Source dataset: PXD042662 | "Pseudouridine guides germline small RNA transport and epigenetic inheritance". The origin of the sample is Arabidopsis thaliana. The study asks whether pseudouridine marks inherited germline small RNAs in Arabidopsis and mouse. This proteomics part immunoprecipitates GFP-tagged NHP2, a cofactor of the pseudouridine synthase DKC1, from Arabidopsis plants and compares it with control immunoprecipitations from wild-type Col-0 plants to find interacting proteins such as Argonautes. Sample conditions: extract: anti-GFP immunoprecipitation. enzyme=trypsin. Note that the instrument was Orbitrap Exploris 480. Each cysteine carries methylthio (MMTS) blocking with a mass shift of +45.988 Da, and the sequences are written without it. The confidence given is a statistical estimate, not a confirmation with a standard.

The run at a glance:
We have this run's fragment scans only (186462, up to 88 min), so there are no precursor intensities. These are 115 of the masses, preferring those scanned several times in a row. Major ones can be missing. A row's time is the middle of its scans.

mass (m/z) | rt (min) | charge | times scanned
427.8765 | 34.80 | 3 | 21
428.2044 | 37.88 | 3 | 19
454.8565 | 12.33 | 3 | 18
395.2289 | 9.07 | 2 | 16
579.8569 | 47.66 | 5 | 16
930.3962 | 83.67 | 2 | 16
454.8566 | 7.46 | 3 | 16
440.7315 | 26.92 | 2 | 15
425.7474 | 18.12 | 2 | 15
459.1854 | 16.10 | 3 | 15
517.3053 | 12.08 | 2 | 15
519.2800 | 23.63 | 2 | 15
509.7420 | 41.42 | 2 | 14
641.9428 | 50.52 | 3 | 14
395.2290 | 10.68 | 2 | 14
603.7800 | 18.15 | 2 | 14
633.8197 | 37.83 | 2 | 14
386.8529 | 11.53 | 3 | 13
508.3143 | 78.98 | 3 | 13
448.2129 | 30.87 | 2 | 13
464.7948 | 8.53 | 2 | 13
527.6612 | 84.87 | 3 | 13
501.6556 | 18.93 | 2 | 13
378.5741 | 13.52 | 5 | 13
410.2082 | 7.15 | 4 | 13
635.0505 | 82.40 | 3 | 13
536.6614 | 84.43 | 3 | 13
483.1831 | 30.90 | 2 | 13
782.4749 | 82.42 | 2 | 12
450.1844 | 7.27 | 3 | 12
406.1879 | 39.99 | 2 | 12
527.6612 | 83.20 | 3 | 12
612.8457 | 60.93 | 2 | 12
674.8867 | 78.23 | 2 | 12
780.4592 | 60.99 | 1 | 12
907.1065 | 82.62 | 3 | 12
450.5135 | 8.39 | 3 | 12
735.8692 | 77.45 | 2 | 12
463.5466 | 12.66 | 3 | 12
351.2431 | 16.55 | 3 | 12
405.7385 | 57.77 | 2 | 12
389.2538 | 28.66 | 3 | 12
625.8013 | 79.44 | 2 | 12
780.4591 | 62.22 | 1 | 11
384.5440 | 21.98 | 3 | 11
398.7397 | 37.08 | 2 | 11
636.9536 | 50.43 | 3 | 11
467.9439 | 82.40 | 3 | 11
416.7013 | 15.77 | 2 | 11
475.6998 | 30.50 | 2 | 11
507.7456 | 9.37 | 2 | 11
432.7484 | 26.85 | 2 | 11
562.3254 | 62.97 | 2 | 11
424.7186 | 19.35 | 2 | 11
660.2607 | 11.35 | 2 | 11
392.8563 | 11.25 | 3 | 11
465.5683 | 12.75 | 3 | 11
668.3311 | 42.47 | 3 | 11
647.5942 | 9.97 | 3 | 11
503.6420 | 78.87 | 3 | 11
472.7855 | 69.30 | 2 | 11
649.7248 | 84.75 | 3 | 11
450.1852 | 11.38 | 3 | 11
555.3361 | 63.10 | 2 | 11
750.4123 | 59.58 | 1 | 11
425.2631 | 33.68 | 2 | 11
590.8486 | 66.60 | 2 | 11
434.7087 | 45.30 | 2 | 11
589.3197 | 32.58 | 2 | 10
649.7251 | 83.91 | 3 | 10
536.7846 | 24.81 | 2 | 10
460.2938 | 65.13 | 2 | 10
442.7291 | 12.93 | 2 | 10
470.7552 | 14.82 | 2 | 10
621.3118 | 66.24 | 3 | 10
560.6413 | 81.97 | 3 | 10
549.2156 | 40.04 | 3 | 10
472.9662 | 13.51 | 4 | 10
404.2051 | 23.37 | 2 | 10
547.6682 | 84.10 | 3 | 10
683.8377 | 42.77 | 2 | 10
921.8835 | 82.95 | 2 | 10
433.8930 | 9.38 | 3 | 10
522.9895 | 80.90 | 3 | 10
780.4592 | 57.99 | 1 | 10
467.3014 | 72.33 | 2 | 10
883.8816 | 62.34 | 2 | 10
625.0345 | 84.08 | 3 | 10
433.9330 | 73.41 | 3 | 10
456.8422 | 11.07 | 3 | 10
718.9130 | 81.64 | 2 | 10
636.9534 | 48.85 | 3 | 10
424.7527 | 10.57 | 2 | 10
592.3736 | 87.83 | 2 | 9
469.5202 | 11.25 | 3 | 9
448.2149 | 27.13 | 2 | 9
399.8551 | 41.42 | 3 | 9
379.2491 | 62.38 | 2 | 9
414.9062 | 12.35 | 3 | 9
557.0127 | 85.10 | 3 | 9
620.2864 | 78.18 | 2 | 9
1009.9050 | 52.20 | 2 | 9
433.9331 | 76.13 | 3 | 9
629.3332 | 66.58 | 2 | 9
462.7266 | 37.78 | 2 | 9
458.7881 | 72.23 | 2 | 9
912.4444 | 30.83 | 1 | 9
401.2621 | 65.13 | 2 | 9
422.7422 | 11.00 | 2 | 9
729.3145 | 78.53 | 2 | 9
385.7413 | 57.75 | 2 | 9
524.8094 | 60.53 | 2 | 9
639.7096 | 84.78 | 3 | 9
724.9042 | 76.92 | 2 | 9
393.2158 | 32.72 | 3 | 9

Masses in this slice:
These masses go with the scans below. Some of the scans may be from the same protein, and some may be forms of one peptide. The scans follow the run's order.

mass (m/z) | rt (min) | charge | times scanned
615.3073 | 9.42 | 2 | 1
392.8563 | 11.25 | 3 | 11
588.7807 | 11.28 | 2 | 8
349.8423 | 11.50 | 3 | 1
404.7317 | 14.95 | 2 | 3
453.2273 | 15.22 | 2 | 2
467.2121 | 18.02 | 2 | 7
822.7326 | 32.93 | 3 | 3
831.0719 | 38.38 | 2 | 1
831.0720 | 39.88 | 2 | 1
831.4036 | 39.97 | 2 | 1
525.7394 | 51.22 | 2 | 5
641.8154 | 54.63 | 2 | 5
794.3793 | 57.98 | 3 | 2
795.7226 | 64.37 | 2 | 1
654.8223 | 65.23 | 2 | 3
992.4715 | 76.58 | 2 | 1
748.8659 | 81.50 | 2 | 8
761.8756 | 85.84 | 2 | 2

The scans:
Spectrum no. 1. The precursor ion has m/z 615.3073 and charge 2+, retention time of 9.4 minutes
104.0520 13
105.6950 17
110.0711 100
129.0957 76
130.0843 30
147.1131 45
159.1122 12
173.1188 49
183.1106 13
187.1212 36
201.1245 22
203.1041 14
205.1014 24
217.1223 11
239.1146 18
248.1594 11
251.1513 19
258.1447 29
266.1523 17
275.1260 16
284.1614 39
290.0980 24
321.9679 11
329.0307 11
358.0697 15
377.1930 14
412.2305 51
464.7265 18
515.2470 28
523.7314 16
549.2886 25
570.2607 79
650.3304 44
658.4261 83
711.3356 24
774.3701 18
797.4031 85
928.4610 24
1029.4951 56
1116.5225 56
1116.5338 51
Ion assignments: immonium M = 104.05 | immonium H = 110.07 | y1-NH3 = 130.08 | y1 = 147.11 | b2-H2O = 183.11 | b2 = 201.12 | internal-TH = 239.11 | y2-NH3 = 258.14 | internal-HH = 275.13 | b3-H2O = 284.16 | y3 = 412.23 | y7^2 = 464.73 | y8^2 = 515.25 | y4 = 549.29 | y5 = 650.33 | y6 = 797.40 | y7 = 928.46 | y8 = 1029.50 | y9 = 1116.52
First choice: ISTMFTHHQK
Conf.: confident, 99%
From: Phospholipase D alpha 1 (PLDALPHA1, Q38882) (or a close relative)

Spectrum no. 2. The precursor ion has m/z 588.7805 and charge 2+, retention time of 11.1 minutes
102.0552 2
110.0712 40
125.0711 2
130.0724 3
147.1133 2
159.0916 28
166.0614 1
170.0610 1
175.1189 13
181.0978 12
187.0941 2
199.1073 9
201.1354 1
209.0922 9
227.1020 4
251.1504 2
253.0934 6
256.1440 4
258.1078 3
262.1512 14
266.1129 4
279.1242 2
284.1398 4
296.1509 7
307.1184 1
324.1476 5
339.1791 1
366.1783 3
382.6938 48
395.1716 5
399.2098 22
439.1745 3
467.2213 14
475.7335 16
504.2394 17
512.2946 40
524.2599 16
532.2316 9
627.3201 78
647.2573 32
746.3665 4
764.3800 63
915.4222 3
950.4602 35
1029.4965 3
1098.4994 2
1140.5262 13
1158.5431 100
Ion assignments: a1 = 102.06 | immonium H = 110.07 | immonium W = 159.09 | y1 = 175.12 | a2 = 199.11 | b2-H2O = 209.09 | b2 = 227.10 | internal-IH = 251.15 | internal-HD = 253.09 | internal-PW-CO = 256.14 | y2 = 262.15 | internal-PW = 284.14 | internal-WH-CO = 296.15 | internal-WH = 324.15 | internal-HDI = 366.18 | y6^2 = 382.69 | b3-H2O = 395.17 | y3 = 399.21 | internal-WHD = 439.17 | y7-NH3^2 = 467.22 | y7^2 = 475.73 | y4 = 512.29 | y8^2 = 524.26 | b4-H2O = 532.23 | y5 = 627.32 | b5-H2O = 647.26 | y6-H2O = 746.37 | y6 = 764.38 | y7 = 950.46 | y8-H2O = 1029.50
First choice: EPWHDIHSR
Conf.: confident, 99%
From: Phospholipase D alpha 1 (PLDALPHA1, Q38882)

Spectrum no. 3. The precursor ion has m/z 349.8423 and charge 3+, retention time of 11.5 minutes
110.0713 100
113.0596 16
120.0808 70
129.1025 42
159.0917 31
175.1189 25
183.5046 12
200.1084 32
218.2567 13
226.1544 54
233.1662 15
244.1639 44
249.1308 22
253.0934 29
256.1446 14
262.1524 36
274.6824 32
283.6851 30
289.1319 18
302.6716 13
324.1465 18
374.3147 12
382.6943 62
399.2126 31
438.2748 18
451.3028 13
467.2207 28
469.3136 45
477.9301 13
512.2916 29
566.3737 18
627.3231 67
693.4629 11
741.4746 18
Against scan 2, this peptide measures about 129.04 Da lighter. Shared peaks include that scan's y1, y2, y3, y4, y5 and y6^2.
Ion assignments: immonium H = 110.07 | immonium W = 159.09 | y1 = 175.12 | y3^2 = 200.11 | internal-HD = 253.09 | a2 = 256.14 | y2 = 262.15 | internal-WH = 324.15 | y6^2 = 382.69 | y3 = 399.21 | y7-NH3^2 = 467.22 | y4 = 512.29 | y5 = 627.32
First choice: PWHDIHSR
Conf.: confident, 99%
From: Phospholipase D alpha 1 (PLDALPHA1, Q38882)

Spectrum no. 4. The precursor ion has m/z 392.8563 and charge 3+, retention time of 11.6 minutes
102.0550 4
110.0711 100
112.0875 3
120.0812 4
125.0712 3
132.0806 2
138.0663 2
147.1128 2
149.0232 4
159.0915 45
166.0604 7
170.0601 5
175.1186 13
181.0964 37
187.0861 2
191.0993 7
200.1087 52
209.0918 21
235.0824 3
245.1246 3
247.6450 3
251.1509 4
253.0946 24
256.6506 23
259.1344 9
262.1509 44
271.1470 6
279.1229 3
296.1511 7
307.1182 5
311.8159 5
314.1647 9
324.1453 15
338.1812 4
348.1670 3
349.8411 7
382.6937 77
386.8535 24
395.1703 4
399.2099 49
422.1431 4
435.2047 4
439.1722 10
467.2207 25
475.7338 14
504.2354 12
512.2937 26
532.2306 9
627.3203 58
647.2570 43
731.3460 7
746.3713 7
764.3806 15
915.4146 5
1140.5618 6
Same neutral mass as scan 2, in a different charge state and at about the same time. The peaks in common include that scan's y1, y2, y3, y4, y5, y6, y6^2 and y7^2.
Ion assignments: a1 = 102.06 | immonium H = 110.07 | immonium R-NH3 = 112.09 | immonium W = 159.09 | y1 = 175.12 | y3^2 = 200.11 | b2-H2O = 209.09 | y2-NH3 = 245.12 | y4-H2O^2 = 247.65 | internal-IH = 251.15 | internal-HD = 253.09 | y4^2 = 256.65 | y2 = 262.15 | internal-WH-CO = 296.15 | y5^2 = 314.16 | internal-WH = 324.15 | internal-IHS = 338.18 | y8^3 = 349.84 | y6^2 = 382.69 | prec-H2O^3 = 386.85 | b3-H2O = 395.17 | y3 = 399.21 | internal-WHD = 439.17 | y7-NH3^2 = 467.22 | y7^2 = 475.73 | y4 = 512.29 | b4-H2O = 532.23 | y5 = 627.32 | b5-H2O = 647.26 | y6-H2O = 746.37 | y6 = 764.38 | b7 = 915.41
First choice: EPWHDIHSR
Conf.: confident, 99%
From: Phospholipase D alpha 1 (PLDALPHA1, Q38882)

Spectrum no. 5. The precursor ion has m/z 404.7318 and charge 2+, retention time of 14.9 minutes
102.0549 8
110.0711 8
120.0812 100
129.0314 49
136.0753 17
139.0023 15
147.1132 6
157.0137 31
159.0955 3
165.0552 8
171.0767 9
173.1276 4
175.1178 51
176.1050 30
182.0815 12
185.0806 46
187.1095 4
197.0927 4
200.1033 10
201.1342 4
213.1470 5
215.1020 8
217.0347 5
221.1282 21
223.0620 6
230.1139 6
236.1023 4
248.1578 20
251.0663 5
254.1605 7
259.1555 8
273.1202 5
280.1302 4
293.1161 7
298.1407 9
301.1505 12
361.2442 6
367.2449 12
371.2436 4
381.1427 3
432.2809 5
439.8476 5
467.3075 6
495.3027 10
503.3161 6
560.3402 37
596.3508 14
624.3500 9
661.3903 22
Ion assignments: immonium F = 120.08 | y1 = 147.11 | internal-GAA = 200.10 | a2 = 221.13 | internal-TGA = 230.11 | y2 = 248.16 | internal-TGAA = 301.15 | y3 = 361.24 | y4 = 432.28 | y5 = 503.32 | y6 = 560.34 | y7 = 661.39
First choice: FTGAAITK
Conf.: confident, 99%
From: Phospholipase D alpha 1 (PLDALPHA1, Q38882) (or a close relative)

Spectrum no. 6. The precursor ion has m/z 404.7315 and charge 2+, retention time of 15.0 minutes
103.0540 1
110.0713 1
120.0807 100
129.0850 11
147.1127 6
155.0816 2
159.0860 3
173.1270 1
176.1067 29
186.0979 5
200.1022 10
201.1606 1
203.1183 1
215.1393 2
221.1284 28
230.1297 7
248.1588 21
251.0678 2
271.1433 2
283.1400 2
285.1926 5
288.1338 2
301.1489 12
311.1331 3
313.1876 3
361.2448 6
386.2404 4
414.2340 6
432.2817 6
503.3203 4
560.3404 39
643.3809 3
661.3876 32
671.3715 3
The same precursor as scan 5 and at about the same time. The peaks in common include scan 5's y1, y2, y3, y4, y5, y6 and y7.
Ion assignments: immonium F = 120.08 | y1 = 147.11 | internal-GAA = 200.10 | internal-IT = 215.14 | a2 = 221.13 | y2 = 248.16 | b3-H2O = 288.13 | internal-TGAA = 301.15 | internal-GAAI = 313.19 | y3 = 361.24 | y4 = 432.28 | y5 = 503.32 | y6 = 560.34 | y7-H2O = 643.38 | y7 = 661.39
First choice: FTGAAITK
Conf.: confident, 99%
From: Phospholipase D alpha 1 (PLDALPHA1, Q38882) (or a close relative)

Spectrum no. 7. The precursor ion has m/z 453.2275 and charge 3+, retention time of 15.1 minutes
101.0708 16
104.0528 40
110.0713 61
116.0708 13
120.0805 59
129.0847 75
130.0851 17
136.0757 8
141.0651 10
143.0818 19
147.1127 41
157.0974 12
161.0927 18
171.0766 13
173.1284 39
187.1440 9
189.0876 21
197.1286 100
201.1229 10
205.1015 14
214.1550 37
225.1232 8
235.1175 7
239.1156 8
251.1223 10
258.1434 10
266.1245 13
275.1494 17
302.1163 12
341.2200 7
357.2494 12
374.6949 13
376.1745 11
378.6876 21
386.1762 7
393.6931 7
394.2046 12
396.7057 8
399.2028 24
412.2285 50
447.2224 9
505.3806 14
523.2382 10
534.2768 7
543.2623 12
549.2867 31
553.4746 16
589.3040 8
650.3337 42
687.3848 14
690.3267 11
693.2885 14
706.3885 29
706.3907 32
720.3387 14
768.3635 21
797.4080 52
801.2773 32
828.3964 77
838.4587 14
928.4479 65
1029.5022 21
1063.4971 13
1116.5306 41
Compared with scan 1, this peptide measures about 128.06 Da heavier. Shared peaks include scan 1's y1, y3, y4, y5, y6, y7, y8 and y9.
Ion assignments: a1 = 101.07 | immonium M = 104.05 | immonium H = 110.07 | immonium F = 120.08 | y1-NH3 = 130.09 | y1 = 147.11 | internal-ST-CO = 161.09 | internal-ST-H2O = 171.08 | internal-IS-CO = 173.13 | internal-ST = 189.09 | internal-IS = 201.12 | a2 = 214.16 | b2-NH3 = 225.12 | internal-TH = 239.12 | y2-NH3 = 258.14 | internal-HQ = 266.12 | y4^2 = 275.15 | internal-THH = 376.17 | y6^2 = 399.20 | y3 = 412.23 | prec-H2O^3 = 447.22 | internal-FTHH = 523.24 | b5-H2O = 543.26 | y4 = 549.29 | y5 = 650.33 | b6-H2O = 690.33 | y6 = 797.41 | y7 = 928.45 | y8 = 1029.50 | y9 = 1116.53
First choice: QISTMFTHHQK
Conf.: confident, 99%
From: Phospholipase D alpha 1 (PLDALPHA1, Q38882) (or a close relative)

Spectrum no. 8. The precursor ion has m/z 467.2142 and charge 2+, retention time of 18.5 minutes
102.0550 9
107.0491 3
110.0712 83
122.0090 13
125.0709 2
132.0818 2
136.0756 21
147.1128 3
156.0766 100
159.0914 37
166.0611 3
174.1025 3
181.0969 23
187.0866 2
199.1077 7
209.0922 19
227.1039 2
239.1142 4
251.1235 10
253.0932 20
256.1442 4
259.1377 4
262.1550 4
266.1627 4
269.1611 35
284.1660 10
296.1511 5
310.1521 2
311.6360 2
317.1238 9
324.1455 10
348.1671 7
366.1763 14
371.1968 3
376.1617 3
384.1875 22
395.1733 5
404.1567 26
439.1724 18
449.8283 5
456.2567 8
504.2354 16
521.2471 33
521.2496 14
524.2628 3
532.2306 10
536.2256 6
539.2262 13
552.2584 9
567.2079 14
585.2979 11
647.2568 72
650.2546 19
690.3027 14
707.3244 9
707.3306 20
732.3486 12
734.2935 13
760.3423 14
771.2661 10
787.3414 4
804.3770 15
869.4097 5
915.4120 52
Relative to scan 2, this peptide measures about 243.13 Da lighter. Recurring here: that scan's b2. Moved by the same mass: scan 2's y3 to 156.08 (y1 here), y4 to 269.16 (y2 here), y5 to 384.19 (y3 here), y6 to 521.25 (y4 here), y7 to 707.32 (y5 here).
Ion assignments: a1 = 102.06 | immonium H = 110.07 | y1 = 156.08 | immonium W = 159.09 | a2 = 199.11 | b2-H2O = 209.09 | b2 = 227.10 | internal-HD = 253.09 | y2 = 269.16 | internal-WH-CO = 296.15 | internal-WH = 324.15 | y3-H2O = 366.18 | y3 = 384.19 | b3-H2O = 395.17 | internal-WHD = 439.17 | y4 = 521.25 | b4-H2O = 532.23 | internal-PWHD = 536.23 | internal-WHDI = 552.26 | b5-H2O = 647.26 | y5 = 707.32 | b6-H2O = 760.34 | y6 = 804.38
First choice: EPWHDIH
Conf.: probable, 90%
Other contenders: EPWHDLH [unlikely, 5%]
From: Phospholipase D alpha 1 (PLDALPHA1, Q38882) (or a close relative)

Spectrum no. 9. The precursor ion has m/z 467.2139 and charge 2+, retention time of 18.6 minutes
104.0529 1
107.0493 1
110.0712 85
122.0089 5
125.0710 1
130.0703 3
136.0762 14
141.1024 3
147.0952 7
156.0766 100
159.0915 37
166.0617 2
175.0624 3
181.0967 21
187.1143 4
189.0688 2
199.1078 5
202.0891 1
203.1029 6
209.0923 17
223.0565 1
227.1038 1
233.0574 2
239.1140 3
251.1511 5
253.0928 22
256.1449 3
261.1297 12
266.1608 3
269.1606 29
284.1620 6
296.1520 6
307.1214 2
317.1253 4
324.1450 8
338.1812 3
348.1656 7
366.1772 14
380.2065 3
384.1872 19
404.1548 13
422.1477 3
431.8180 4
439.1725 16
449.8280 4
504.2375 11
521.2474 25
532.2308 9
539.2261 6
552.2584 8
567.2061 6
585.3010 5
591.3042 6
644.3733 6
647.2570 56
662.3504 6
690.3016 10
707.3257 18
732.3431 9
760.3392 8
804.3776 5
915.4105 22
The same precursor as scan 8 and at about the same time. Shared peaks include scan 8's b2, y1, y2, y3, y4, y5 and y6.
Ion assignments: immonium H = 110.07 | y1 = 156.08 | immonium W = 159.09 | a2 = 199.11 | b2-H2O = 209.09 | b2 = 227.10 | y2-H2O = 251.15 | internal-HD = 253.09 | y4^2 = 261.13 | y2 = 269.16 | internal-WH-CO = 296.15 | internal-WH = 324.15 | y3-H2O = 366.18 | y3 = 384.19 | internal-WHD = 439.17 | y4 = 521.25 | b4-H2O = 532.23 | internal-WHDI = 552.26 | b5-H2O = 647.26 | y5 = 707.33 | b6-H2O = 760.34 | y6 = 804.38
First choice: EPWHDIH
Conf.: probable, 90%
Other contenders: EPWHDLH [unlikely, 5%]
From: Phospholipase D alpha 1 (PLDALPHA1, Q38882) (or a close relative)

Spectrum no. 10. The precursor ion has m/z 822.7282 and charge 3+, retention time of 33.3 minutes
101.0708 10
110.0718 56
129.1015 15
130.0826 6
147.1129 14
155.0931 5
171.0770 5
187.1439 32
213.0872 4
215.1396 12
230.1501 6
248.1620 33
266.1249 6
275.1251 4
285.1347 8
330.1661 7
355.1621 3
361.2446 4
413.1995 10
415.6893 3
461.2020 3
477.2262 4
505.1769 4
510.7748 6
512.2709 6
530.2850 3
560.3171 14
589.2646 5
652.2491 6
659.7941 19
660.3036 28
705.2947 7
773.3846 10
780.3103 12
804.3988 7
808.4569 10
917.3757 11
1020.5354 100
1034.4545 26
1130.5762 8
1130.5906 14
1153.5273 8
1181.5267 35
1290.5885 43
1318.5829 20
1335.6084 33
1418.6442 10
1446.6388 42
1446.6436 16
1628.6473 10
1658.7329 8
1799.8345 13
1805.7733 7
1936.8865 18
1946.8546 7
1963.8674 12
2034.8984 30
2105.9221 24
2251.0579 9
Against scan 5, this peptide measures about 1657.71 Da heavier. Recurring here: scan 5's y1, y2 and y3.
Ion assignments: immonium Q = 101.07 | immonium H = 110.07 | y1-H2O = 129.10 | y1 = 147.11 | a2 = 187.14 | internal-PN[Deamidated] = 213.09 | b2 = 215.14 | y2-H2O = 230.15 | y2 = 248.16 | internal-HQ = 266.12 | internal-HH = 275.13 | internal-FH = 285.13 | b3 = 330.17 | y3 = 361.24 | b4-H2O = 413.20 | internal-PN[Deamidated]FT = 461.20 | internal-HHDD = 505.18 | y10^2 = 510.77 | b5-H2O = 512.27 | b5 = 530.29 | internal-PN[Deamidated]FTGA = 589.26 | b11^2 = 659.79 | b7 = 804.40 | y8 = 808.46 | y10 = 1020.54 | b9 = 1034.45 | y11-H2O = 1130.59 | a10 = 1153.53 | b10 = 1181.53 | a11 = 1290.59 | b11 = 1318.58 | a12 = 1418.64 | b12 = 1446.64 | b14 = 1658.73 | y16 = 1799.83 | b15 = 1805.77 | y17 = 1936.89 | b17 = 1963.87 | b18 = 2034.90 | b19 = 2105.92
First choice: TLDTVHHDDFHQPN[Deamidated]FTGAAITK
Conf.: confident, 98%
From: Phospholipase D alpha 1 (PLDALPHA1, Q38882)

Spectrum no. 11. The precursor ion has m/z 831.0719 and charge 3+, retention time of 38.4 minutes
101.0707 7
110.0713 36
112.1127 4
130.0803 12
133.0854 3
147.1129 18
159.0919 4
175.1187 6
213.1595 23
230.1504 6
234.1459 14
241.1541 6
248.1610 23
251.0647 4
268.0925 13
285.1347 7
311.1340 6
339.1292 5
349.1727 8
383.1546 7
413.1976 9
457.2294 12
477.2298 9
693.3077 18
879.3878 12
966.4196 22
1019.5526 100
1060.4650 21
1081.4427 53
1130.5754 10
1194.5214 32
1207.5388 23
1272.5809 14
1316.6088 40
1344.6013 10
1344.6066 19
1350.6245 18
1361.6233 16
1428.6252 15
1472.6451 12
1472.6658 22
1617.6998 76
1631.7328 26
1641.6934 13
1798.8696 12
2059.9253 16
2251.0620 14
Relative to scan 10, the neutral mass is about 25.03 Da heavier. Recurring here: scan 10's y1 and y2. Moved by the same mass: that scan's b18 to 2059.93.
Ion assignments: immonium Q = 101.07 | immonium H = 110.07 | y1 = 147.11 | a2 = 213.16 | y2-H2O = 230.15 | b2 = 241.15 | y2 = 248.16 | internal-FH = 285.13 | b4 = 457.23 | y10 = 1019.55 | b9 = 1060.47 | y11-NH3 = 1130.58 | b10 = 1207.54 | a11 = 1316.61 | b11 = 1344.60 | b12 = 1472.65 | y16 = 1798.87 | b18 = 2059.93 | y20 = 2251.06
First choice: [Delta:H(2)C(2)]-TLDTVHHDDFHQPNFTGAAITK
Conf.: probable, 90%
From: Phospholipase D alpha 1 (PLDALPHA1, Q38882)

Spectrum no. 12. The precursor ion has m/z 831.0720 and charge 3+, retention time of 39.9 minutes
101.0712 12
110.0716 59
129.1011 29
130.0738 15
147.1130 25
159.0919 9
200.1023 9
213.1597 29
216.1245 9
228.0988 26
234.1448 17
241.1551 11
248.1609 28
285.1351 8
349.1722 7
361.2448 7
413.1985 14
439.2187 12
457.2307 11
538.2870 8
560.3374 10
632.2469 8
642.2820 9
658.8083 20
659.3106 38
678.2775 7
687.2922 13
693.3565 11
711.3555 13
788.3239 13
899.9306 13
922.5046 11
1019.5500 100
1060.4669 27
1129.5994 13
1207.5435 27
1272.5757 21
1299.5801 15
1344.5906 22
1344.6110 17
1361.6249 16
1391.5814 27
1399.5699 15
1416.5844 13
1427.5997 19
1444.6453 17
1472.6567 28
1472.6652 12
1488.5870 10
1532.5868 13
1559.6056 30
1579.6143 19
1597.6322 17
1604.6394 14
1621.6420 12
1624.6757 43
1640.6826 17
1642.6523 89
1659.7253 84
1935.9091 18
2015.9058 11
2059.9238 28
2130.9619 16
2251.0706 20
The same precursor as scan 11. Recurring here: that scan's b10, b11, b12, b18, y1, y2, y10 and y20.
Ion assignments: immonium Q = 101.07 | immonium H = 110.07 | y1-H2O = 129.10 | y1 = 147.11 | internal-GAA = 200.10 | a2 = 213.16 | b2 = 241.16 | y2 = 248.16 | y3 = 361.24 | b4-H2O = 439.22 | b4 = 457.23 | b5-H2O = 538.29 | y6 = 560.34 | b6 = 693.36 | y16^2 = 899.93 | y9 = 922.50 | y10 = 1019.55 | b9 = 1060.47 | y11-H2O = 1129.60 | b10 = 1207.54 | b11 = 1344.59 | b12 = 1472.66 | y17 = 1935.91 | b18 = 2059.92 | b19 = 2130.96 | y20 = 2251.07
First choice: [Delta:H(2)C(2)]-TLDTVHHDDFHQPNFTGAAITK
Conf.: probable, 90%
From: Phospholipase D alpha 1 (PLDALPHA1, Q38882)

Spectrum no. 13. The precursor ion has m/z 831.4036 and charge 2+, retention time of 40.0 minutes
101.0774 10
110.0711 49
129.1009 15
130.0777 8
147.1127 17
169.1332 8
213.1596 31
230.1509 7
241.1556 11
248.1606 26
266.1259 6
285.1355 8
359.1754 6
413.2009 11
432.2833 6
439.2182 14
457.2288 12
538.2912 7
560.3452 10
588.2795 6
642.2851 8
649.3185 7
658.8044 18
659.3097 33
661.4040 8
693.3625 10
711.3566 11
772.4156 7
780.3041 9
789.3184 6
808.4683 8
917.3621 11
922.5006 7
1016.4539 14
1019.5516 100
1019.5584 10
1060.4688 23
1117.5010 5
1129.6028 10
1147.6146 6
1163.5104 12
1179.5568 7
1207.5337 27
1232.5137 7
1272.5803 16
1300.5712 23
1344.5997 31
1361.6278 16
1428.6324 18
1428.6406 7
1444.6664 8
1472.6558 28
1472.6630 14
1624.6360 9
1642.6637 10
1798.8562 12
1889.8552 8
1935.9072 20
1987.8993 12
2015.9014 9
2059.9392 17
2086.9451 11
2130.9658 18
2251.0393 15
Relative to scan 5, this peptide measures about 853.34 Da heavier. The peaks in common include that scan's y1, y2, y4 and y6.
Ion assignments: immonium H = 110.07 | y1-H2O = 129.10 | y1 = 147.11 | y2-H2O = 230.15 | y2 = 248.16 | y4 = 432.28 | y6 = 560.35 | internal-PNFTGA = 588.28 | b12-H2O^2 = 642.29 | y8 = 808.47 | y9 = 922.50 | y10 = 1019.55 | y11-H2O = 1129.60 | y11 = 1147.61
First choice: DDFHQPNFTGAAITK
Conf.: confident, 99%
From: Phospholipase D alpha 1 (PLDALPHA1, Q38882) (or a close relative)

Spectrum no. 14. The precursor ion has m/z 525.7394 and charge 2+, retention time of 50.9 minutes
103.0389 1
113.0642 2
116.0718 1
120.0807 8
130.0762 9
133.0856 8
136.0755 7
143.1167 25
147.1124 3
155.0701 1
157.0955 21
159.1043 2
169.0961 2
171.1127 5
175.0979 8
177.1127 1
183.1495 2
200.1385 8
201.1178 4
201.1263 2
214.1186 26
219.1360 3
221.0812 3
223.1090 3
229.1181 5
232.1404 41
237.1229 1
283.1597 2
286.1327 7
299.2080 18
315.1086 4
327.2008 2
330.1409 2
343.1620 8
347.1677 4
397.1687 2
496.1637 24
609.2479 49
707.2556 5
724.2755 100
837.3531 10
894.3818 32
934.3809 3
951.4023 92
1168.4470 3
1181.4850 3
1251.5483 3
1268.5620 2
Ion assignments: internal-GI-CO = 143.12 | b2 = 157.10 | internal-GI = 171.11 | b3 = 214.12 | internal-ID = 229.12 | y2 = 232.14 | a4 = 299.21 | b4 = 327.20 | y3-NH3 = 330.14 | internal-GGID = 343.16 | y3 = 347.17 | y4 = 496.16 | y5 = 609.25 | y6-NH3 = 707.26 | y6 = 724.28 | y7 = 837.35 | y8 = 894.38 | y9-NH3 = 934.38 | y9 = 951.40
First choice: VGGIDLCDGR
Conf.: possible, 50%
Other contenders: VGGLDLCDGR [possible, 50%]
From: Phospholipase D alpha 1 (PLDALPHA1, Q38882) (or a close relative)

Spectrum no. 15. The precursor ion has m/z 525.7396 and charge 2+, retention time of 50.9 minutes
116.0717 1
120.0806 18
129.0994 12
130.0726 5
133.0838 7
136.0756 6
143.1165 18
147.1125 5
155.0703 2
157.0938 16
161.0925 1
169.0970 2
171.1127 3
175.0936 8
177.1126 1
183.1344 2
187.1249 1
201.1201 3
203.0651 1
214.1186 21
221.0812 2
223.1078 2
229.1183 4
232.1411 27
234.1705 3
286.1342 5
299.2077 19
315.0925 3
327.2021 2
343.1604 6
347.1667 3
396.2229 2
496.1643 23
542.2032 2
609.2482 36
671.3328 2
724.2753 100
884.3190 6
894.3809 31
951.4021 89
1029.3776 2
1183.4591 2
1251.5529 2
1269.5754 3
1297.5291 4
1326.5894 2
Ion assignments: internal-GI-CO = 143.12 | internal-GI = 171.11 | b3 = 214.12 | internal-ID = 229.12 | y2 = 232.14 | a4 = 299.21 | b4 = 327.20 | internal-GGID = 343.16 | y3 = 347.17 | y4 = 496.16 | y5 = 609.25 | y6 = 724.28 | y8 = 894.38 | y9 = 951.40
First choice: VGGIDLCDGR
Conf.: possible, 50%
Other contenders: VGGLDLCDGR [possible, 50%]
From: Phospholipase D alpha 1 (PLDALPHA1, Q38882) (or a close relative)

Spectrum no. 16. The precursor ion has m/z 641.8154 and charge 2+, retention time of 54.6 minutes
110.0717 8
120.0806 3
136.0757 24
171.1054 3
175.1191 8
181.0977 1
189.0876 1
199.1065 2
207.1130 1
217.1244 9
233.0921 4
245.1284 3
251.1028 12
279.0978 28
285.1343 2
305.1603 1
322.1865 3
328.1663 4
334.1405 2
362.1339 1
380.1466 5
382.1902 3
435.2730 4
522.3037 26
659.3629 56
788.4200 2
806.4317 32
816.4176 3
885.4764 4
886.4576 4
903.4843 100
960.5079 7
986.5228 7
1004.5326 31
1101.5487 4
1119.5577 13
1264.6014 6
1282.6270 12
Ion assignments: immonium H = 110.07 | immonium F = 120.08 | immonium Y = 136.08 | y1 = 175.12 | internal-TP-H2O = 181.10 | internal-TP = 199.11 | internal-PF = 245.13 | a2 = 251.10 | b2 = 279.10 | internal-FH = 285.13 | y2-NH3 = 305.16 | y2 = 322.19 | b3-H2O = 362.13 | b3 = 380.15 | internal-PFH = 382.19 | y3 = 435.27 | y4 = 522.30 | y5 = 659.36 | y6-H2O = 788.42 | y6 = 806.43 | y7-H2O = 885.48 | y7-NH3 = 886.46 | y7 = 903.48 | y8-H2O = 986.52 | y8 = 1004.53 | y9-H2O = 1101.55 | y9 = 1119.56 | prec = 1282.63
First choice: YDTPFHSLFR
Conf.: confident, 99%
From: Phospholipase D alpha 1 (PLDALPHA1, Q38882) (or a close relative)

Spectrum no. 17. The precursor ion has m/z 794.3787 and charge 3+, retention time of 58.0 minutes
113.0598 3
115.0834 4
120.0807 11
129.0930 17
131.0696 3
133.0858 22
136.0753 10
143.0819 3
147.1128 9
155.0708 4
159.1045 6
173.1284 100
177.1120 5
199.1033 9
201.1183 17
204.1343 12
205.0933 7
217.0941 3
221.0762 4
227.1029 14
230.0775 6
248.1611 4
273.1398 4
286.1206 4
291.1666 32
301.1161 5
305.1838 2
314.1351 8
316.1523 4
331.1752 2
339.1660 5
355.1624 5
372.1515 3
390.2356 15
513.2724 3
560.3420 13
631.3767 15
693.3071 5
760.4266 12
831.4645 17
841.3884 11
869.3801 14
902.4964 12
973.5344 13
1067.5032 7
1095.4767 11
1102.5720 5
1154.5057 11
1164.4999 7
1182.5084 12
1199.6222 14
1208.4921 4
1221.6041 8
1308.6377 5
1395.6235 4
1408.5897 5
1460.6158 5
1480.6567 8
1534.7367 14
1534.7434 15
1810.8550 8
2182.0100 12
Ion assignments: immonium F = 120.08 | internal-AA = 143.08 | y1 = 147.11 | a2 = 173.13 | y2 = 204.13 | internal-PE = 227.10 | internal-DGG = 230.08 | y3 = 291.17 | internal-DGGA = 301.12 | internal-SPE = 314.14 | b3 = 316.15 | b4-H2O = 355.16 | y4 = 390.24 | y6 = 560.34 | y7 = 631.38 | y8 = 760.43 | y9 = 831.46 | y10 = 902.50 | y11 = 973.53 | b12 = 1095.48 | y12 = 1102.57 | a13 = 1154.51 | b13-H2O = 1164.50 | b13 = 1182.51 | y13 = 1199.62 | b15 = 1408.59 | y16 = 1534.74
First choice: SIDGGAAAGFPESPEAAAEAGLVSGK plus a sodium ion in place of a proton (+21.982 Da), site not determined
Conf.: probable, 90%
From: Phospholipase D alpha 1 (PLDALPHA1, Q38882)

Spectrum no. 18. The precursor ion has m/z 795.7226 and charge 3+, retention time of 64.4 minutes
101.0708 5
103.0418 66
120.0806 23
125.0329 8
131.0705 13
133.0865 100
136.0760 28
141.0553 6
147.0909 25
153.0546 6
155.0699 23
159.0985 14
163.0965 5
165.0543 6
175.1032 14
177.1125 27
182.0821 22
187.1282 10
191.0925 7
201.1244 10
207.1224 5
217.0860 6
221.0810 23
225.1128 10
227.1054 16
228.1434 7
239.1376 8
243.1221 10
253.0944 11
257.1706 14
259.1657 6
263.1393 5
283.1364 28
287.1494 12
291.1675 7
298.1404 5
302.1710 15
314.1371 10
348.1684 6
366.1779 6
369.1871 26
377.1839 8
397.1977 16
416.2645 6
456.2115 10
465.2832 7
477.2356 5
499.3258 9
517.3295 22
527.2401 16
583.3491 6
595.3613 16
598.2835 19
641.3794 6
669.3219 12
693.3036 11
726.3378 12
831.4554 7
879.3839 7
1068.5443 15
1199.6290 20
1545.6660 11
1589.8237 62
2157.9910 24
Ion assignments: -
First choice: not identified

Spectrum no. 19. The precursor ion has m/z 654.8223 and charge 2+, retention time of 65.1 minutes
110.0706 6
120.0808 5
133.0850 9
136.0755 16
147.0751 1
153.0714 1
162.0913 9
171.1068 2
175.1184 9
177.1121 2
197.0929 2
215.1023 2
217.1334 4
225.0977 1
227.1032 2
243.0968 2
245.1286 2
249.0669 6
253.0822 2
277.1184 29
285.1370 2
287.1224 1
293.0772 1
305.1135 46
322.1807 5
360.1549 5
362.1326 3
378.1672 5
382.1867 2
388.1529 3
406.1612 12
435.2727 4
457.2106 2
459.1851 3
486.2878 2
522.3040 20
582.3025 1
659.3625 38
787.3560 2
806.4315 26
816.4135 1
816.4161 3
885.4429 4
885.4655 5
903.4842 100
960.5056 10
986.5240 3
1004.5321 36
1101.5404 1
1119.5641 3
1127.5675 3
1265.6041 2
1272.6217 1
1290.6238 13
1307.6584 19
Against scan 16, the neutral mass is about 26.01 Da heavier. Recurring here: that scan's y1, y3, y4, y5, y6, y7, y8 and y9. Moved by the same mass: scan 16's b2 to 305.11, b3 to 406.16.
Ion assignments: immonium H = 110.07 | immonium F = 120.08 | immonium Y = 136.08 | a1 = 162.09 | y1 = 175.12 | internal-PF-CO = 217.13 | internal-HS = 225.10 | internal-PF = 245.13 | a2 = 277.12 | internal-FH = 285.14 | b2 = 305.11 | a3 = 378.17 | internal-PFH = 382.19 | b3-H2O = 388.15 | b3 = 406.16 | y3 = 435.27 | y4 = 522.30 | internal-PFHSL = 582.30 | y5 = 659.36 | y6 = 806.43 | y7-H2O = 885.47 | y7 = 903.48 | y8-H2O = 986.52 | y8 = 1004.53 | y9-H2O = 1101.54 | y9 = 1119.56
First choice: [Delta:H(2)C(2)]-YDTPFHSLFR
Conf.: probable, 85%
From: Phospholipase D alpha 1 (PLDALPHA1, Q38882) (or a close relative)

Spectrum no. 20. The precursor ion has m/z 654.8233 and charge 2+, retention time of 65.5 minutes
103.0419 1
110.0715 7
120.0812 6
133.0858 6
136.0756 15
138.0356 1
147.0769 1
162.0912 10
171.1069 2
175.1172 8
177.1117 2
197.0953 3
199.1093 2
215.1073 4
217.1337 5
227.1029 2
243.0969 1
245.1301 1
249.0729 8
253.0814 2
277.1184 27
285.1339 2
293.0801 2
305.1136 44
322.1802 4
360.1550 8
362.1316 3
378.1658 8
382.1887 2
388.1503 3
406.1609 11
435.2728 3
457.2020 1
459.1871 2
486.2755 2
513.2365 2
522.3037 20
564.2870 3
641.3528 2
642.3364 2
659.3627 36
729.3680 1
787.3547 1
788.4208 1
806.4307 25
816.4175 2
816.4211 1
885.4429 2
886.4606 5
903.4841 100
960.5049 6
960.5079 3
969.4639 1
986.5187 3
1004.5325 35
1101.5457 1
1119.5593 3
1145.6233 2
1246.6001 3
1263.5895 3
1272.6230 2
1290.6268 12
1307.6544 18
The same precursor as scan 19 and at about the same time. Shared peaks include that scan's y1, y3, y4, y5, y6, y7, y8 and y9.
Ion assignments: immonium H = 110.07 | immonium F = 120.08 | immonium Y = 136.08 | a1 = 162.09 | y1 = 175.12 | internal-TP = 199.11 | internal-PF-CO = 217.13 | internal-PF = 245.13 | a2 = 277.12 | internal-FH = 285.13 | b2 = 305.11 | a3 = 378.17 | internal-PFH = 382.19 | b3-H2O = 388.15 | b3 = 406.16 | y3 = 435.27 | y4 = 522.30 | y5-H2O = 641.35 | y5-NH3 = 642.34 | y5 = 659.36 | internal-PFHSLF = 729.37 | y6-H2O = 788.42 | y6 = 806.43 | y7-NH3 = 886.46 | y7 = 903.48 | y8-H2O = 986.52 | y8 = 1004.53 | y9-H2O = 1101.55 | y9 = 1119.56
First choice: [Delta:H(2)C(2)]-YDTPFHSLFR
Conf.: probable, 90%
From: Phospholipase D alpha 1 (PLDALPHA1, Q38882) (or a close relative)

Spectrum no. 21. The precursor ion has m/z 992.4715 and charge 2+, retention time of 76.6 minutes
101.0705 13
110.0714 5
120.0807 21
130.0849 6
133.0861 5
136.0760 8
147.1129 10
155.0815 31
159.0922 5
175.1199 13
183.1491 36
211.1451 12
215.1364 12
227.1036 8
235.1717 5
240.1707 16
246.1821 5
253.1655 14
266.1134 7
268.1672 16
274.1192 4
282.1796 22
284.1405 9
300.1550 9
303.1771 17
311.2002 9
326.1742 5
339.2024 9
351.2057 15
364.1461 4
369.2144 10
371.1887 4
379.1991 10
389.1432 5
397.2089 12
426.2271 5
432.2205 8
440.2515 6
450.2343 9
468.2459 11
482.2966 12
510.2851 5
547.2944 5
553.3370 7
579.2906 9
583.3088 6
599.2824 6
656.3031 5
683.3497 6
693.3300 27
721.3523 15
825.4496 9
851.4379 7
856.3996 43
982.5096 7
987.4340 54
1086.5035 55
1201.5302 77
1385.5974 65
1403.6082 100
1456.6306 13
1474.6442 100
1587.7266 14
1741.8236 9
Ion assignments: immonium Q = 101.07 | immonium F = 120.08 | immonium Y = 136.08 | internal-GP = 155.08 | immonium W = 159.09 | y1 = 175.12 | internal-PI-CO = 183.15 | internal-PI = 211.15 | a2 = 215.14 | internal-GPI = 268.17 | internal-AW[Oxidation] = 274.12 | internal-PIA = 282.18 | b3 = 300.16 | y2 = 303.18 | internal-GPIA = 339.20 | a4 = 369.21 | b4-H2O = 379.20 | internal-AW[Oxidation]D = 389.14 | b4 = 397.21 | y3 = 432.22 | y4 = 579.29 | internal-PIAW[Oxidation]D = 599.28 | y5 = 693.33 | y6 = 856.40 | y7 = 987.43 | y8 = 1086.50 | y9 = 1201.53 | y10-H2O = 1385.60 | y10 = 1403.61 | y11-H2O = 1456.63 | y11 = 1474.64 | y12 = 1587.73
First choice: LEGPIAW[Oxidation]DVMYNFEQR
Conf.: confident, 99%
From: Phospholipase D alpha 1 (PLDALPHA1, Q38882)

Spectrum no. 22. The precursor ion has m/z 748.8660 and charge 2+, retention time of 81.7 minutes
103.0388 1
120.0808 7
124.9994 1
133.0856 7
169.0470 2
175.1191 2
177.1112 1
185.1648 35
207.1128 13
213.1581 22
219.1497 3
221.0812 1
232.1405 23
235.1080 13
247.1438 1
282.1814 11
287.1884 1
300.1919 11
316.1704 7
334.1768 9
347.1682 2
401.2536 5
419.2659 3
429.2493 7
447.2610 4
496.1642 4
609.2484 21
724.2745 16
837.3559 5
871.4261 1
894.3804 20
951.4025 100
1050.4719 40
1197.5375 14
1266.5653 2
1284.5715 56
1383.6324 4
Ion assignments: immonium F = 120.08 | y1 = 175.12 | a2 = 185.16 | internal-SF-CO = 207.11 | b2 = 213.16 | internal-FV-CO = 219.15 | y2 = 232.14 | internal-SF = 235.11 | internal-FV = 247.14 | b3-H2O = 282.18 | b3 = 300.19 | internal-VSF = 334.18 | y3 = 347.17 | a4 = 419.27 | b4-H2O = 429.25 | b4 = 447.26 | y4 = 496.16 | y5 = 609.25 | y6 = 724.27 | y7 = 837.36 | y8 = 894.38 | y9 = 951.40 | y10 = 1050.47 | y11 = 1197.54 | y12-H2O = 1266.57 | y12 = 1284.57 | y13 = 1383.63
First choice: IVSFVGGIDLCDGR
Conf.: possible, 50%
Other contenders: IVSFVGGLDLCDGR [possible, 50%]
From: Phospholipase D alpha 1 (PLDALPHA1, Q38882) (or a close relative)

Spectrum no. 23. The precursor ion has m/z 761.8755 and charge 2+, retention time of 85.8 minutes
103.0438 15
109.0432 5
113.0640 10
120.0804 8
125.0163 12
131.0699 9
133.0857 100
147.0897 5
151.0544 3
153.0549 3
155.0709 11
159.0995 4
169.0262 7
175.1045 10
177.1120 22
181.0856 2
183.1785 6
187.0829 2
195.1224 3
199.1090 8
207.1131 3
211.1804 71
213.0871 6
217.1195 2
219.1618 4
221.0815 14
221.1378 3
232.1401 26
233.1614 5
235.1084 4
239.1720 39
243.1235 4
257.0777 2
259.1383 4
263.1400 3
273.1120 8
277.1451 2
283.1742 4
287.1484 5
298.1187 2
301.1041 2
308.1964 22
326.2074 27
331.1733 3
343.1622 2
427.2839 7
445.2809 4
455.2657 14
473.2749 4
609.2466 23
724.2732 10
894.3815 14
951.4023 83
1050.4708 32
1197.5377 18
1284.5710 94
Ion assignments: immonium F = 120.08 | internal-SF-CO = 207.11 | a2 = 211.18 | y2 = 232.14 | internal-SF = 235.11 | b2 = 239.17 | b3-H2O = 308.20 | b3 = 326.21 | internal-GGID = 343.16 | a4 = 445.28 | b4-H2O = 455.27 | b4 = 473.27 | y5 = 609.25 | y6 = 724.27 | y8 = 894.38 | y9 = 951.40 | y10 = 1050.47 | y11 = 1197.54 | y12 = 1284.57
First choice: [Delta:H(2)C(2)]-IVSFVGGIDLCDGR
Conf.: possible, 40%
Other contenders: [Delta:H(2)C(2)]-IVSFVGGLDLCDGR [possible, 40%]
From: Phospholipase D alpha 1 (PLDALPHA1, Q38882) (or a close relative), if the peptide is right

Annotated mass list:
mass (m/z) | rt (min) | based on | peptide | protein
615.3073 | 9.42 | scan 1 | ISTMFTHHQK | PLDALPHA1 (or a close relative)
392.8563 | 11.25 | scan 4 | EPWHDIHSR | PLDALPHA1
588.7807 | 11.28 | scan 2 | EPWHDIHSR | PLDALPHA1
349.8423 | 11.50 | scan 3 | PWHDIHSR | PLDALPHA1
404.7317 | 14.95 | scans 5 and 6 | FTGAAITK | PLDALPHA1 (or a close relative)
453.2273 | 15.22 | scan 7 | QISTMFTHHQK | PLDALPHA1 (or a close relative)
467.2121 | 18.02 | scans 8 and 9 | EPWHDIH | PLDALPHA1 (or a close relative)
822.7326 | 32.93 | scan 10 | TLDTVHHDDFHQPN[Deamidated]FTGAAITK | PLDALPHA1
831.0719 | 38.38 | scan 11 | [Delta:H(2)C(2)]-TLDTVHHDDFHQPNFTGAAITK | PLDALPHA1
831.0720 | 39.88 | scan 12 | [Delta:H(2)C(2)]-TLDTVHHDDFHQPNFTGAAITK | PLDALPHA1
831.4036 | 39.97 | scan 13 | DDFHQPNFTGAAITK | PLDALPHA1 (or a close relative)
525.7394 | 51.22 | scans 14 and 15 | VGGIDLCDGR (I or L uncertain) | PLDALPHA1 (or a close relative)
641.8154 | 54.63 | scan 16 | YDTPFHSLFR | PLDALPHA1 (or a close relative)
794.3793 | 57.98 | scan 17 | SIDGGAAAGFPESPEAAAEAGLVSGK + a sodium ion in place of a proton (+21.982 Da) (site open) | PLDALPHA1
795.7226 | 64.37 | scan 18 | no label | -
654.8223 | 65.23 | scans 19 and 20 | [Delta:H(2)C(2)]-YDTPFHSLFR | PLDALPHA1 (or a close relative)
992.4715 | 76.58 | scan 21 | LEGPIAW[Oxidation]DVMYNFEQR | PLDALPHA1
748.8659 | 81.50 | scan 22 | IVSFVGGIDLCDGR (I or L uncertain) | PLDALPHA1 (or a close relative)
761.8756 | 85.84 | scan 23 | [Delta:H(2)C(2)]-IVSFVGGIDLCDGR (only a guess) | PLDALPHA1 (or a close relative), if the peptide is right

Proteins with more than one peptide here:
- Scans 1, 2, 3, 4, 5, 6, 7, 8, 9, 10, 11, 12, 13, 14, 15, 16, 17, 19, 20, 21 and 22: 13 peptides of Phospholipase D alpha 1 (PLDALPHA1, Q38882). These scans cover residues 324-334, 353-398, 403-427 and 469-494 of its 810 residues. 8 of the peptides could also come from a close relative. Scan 23 may belong here too.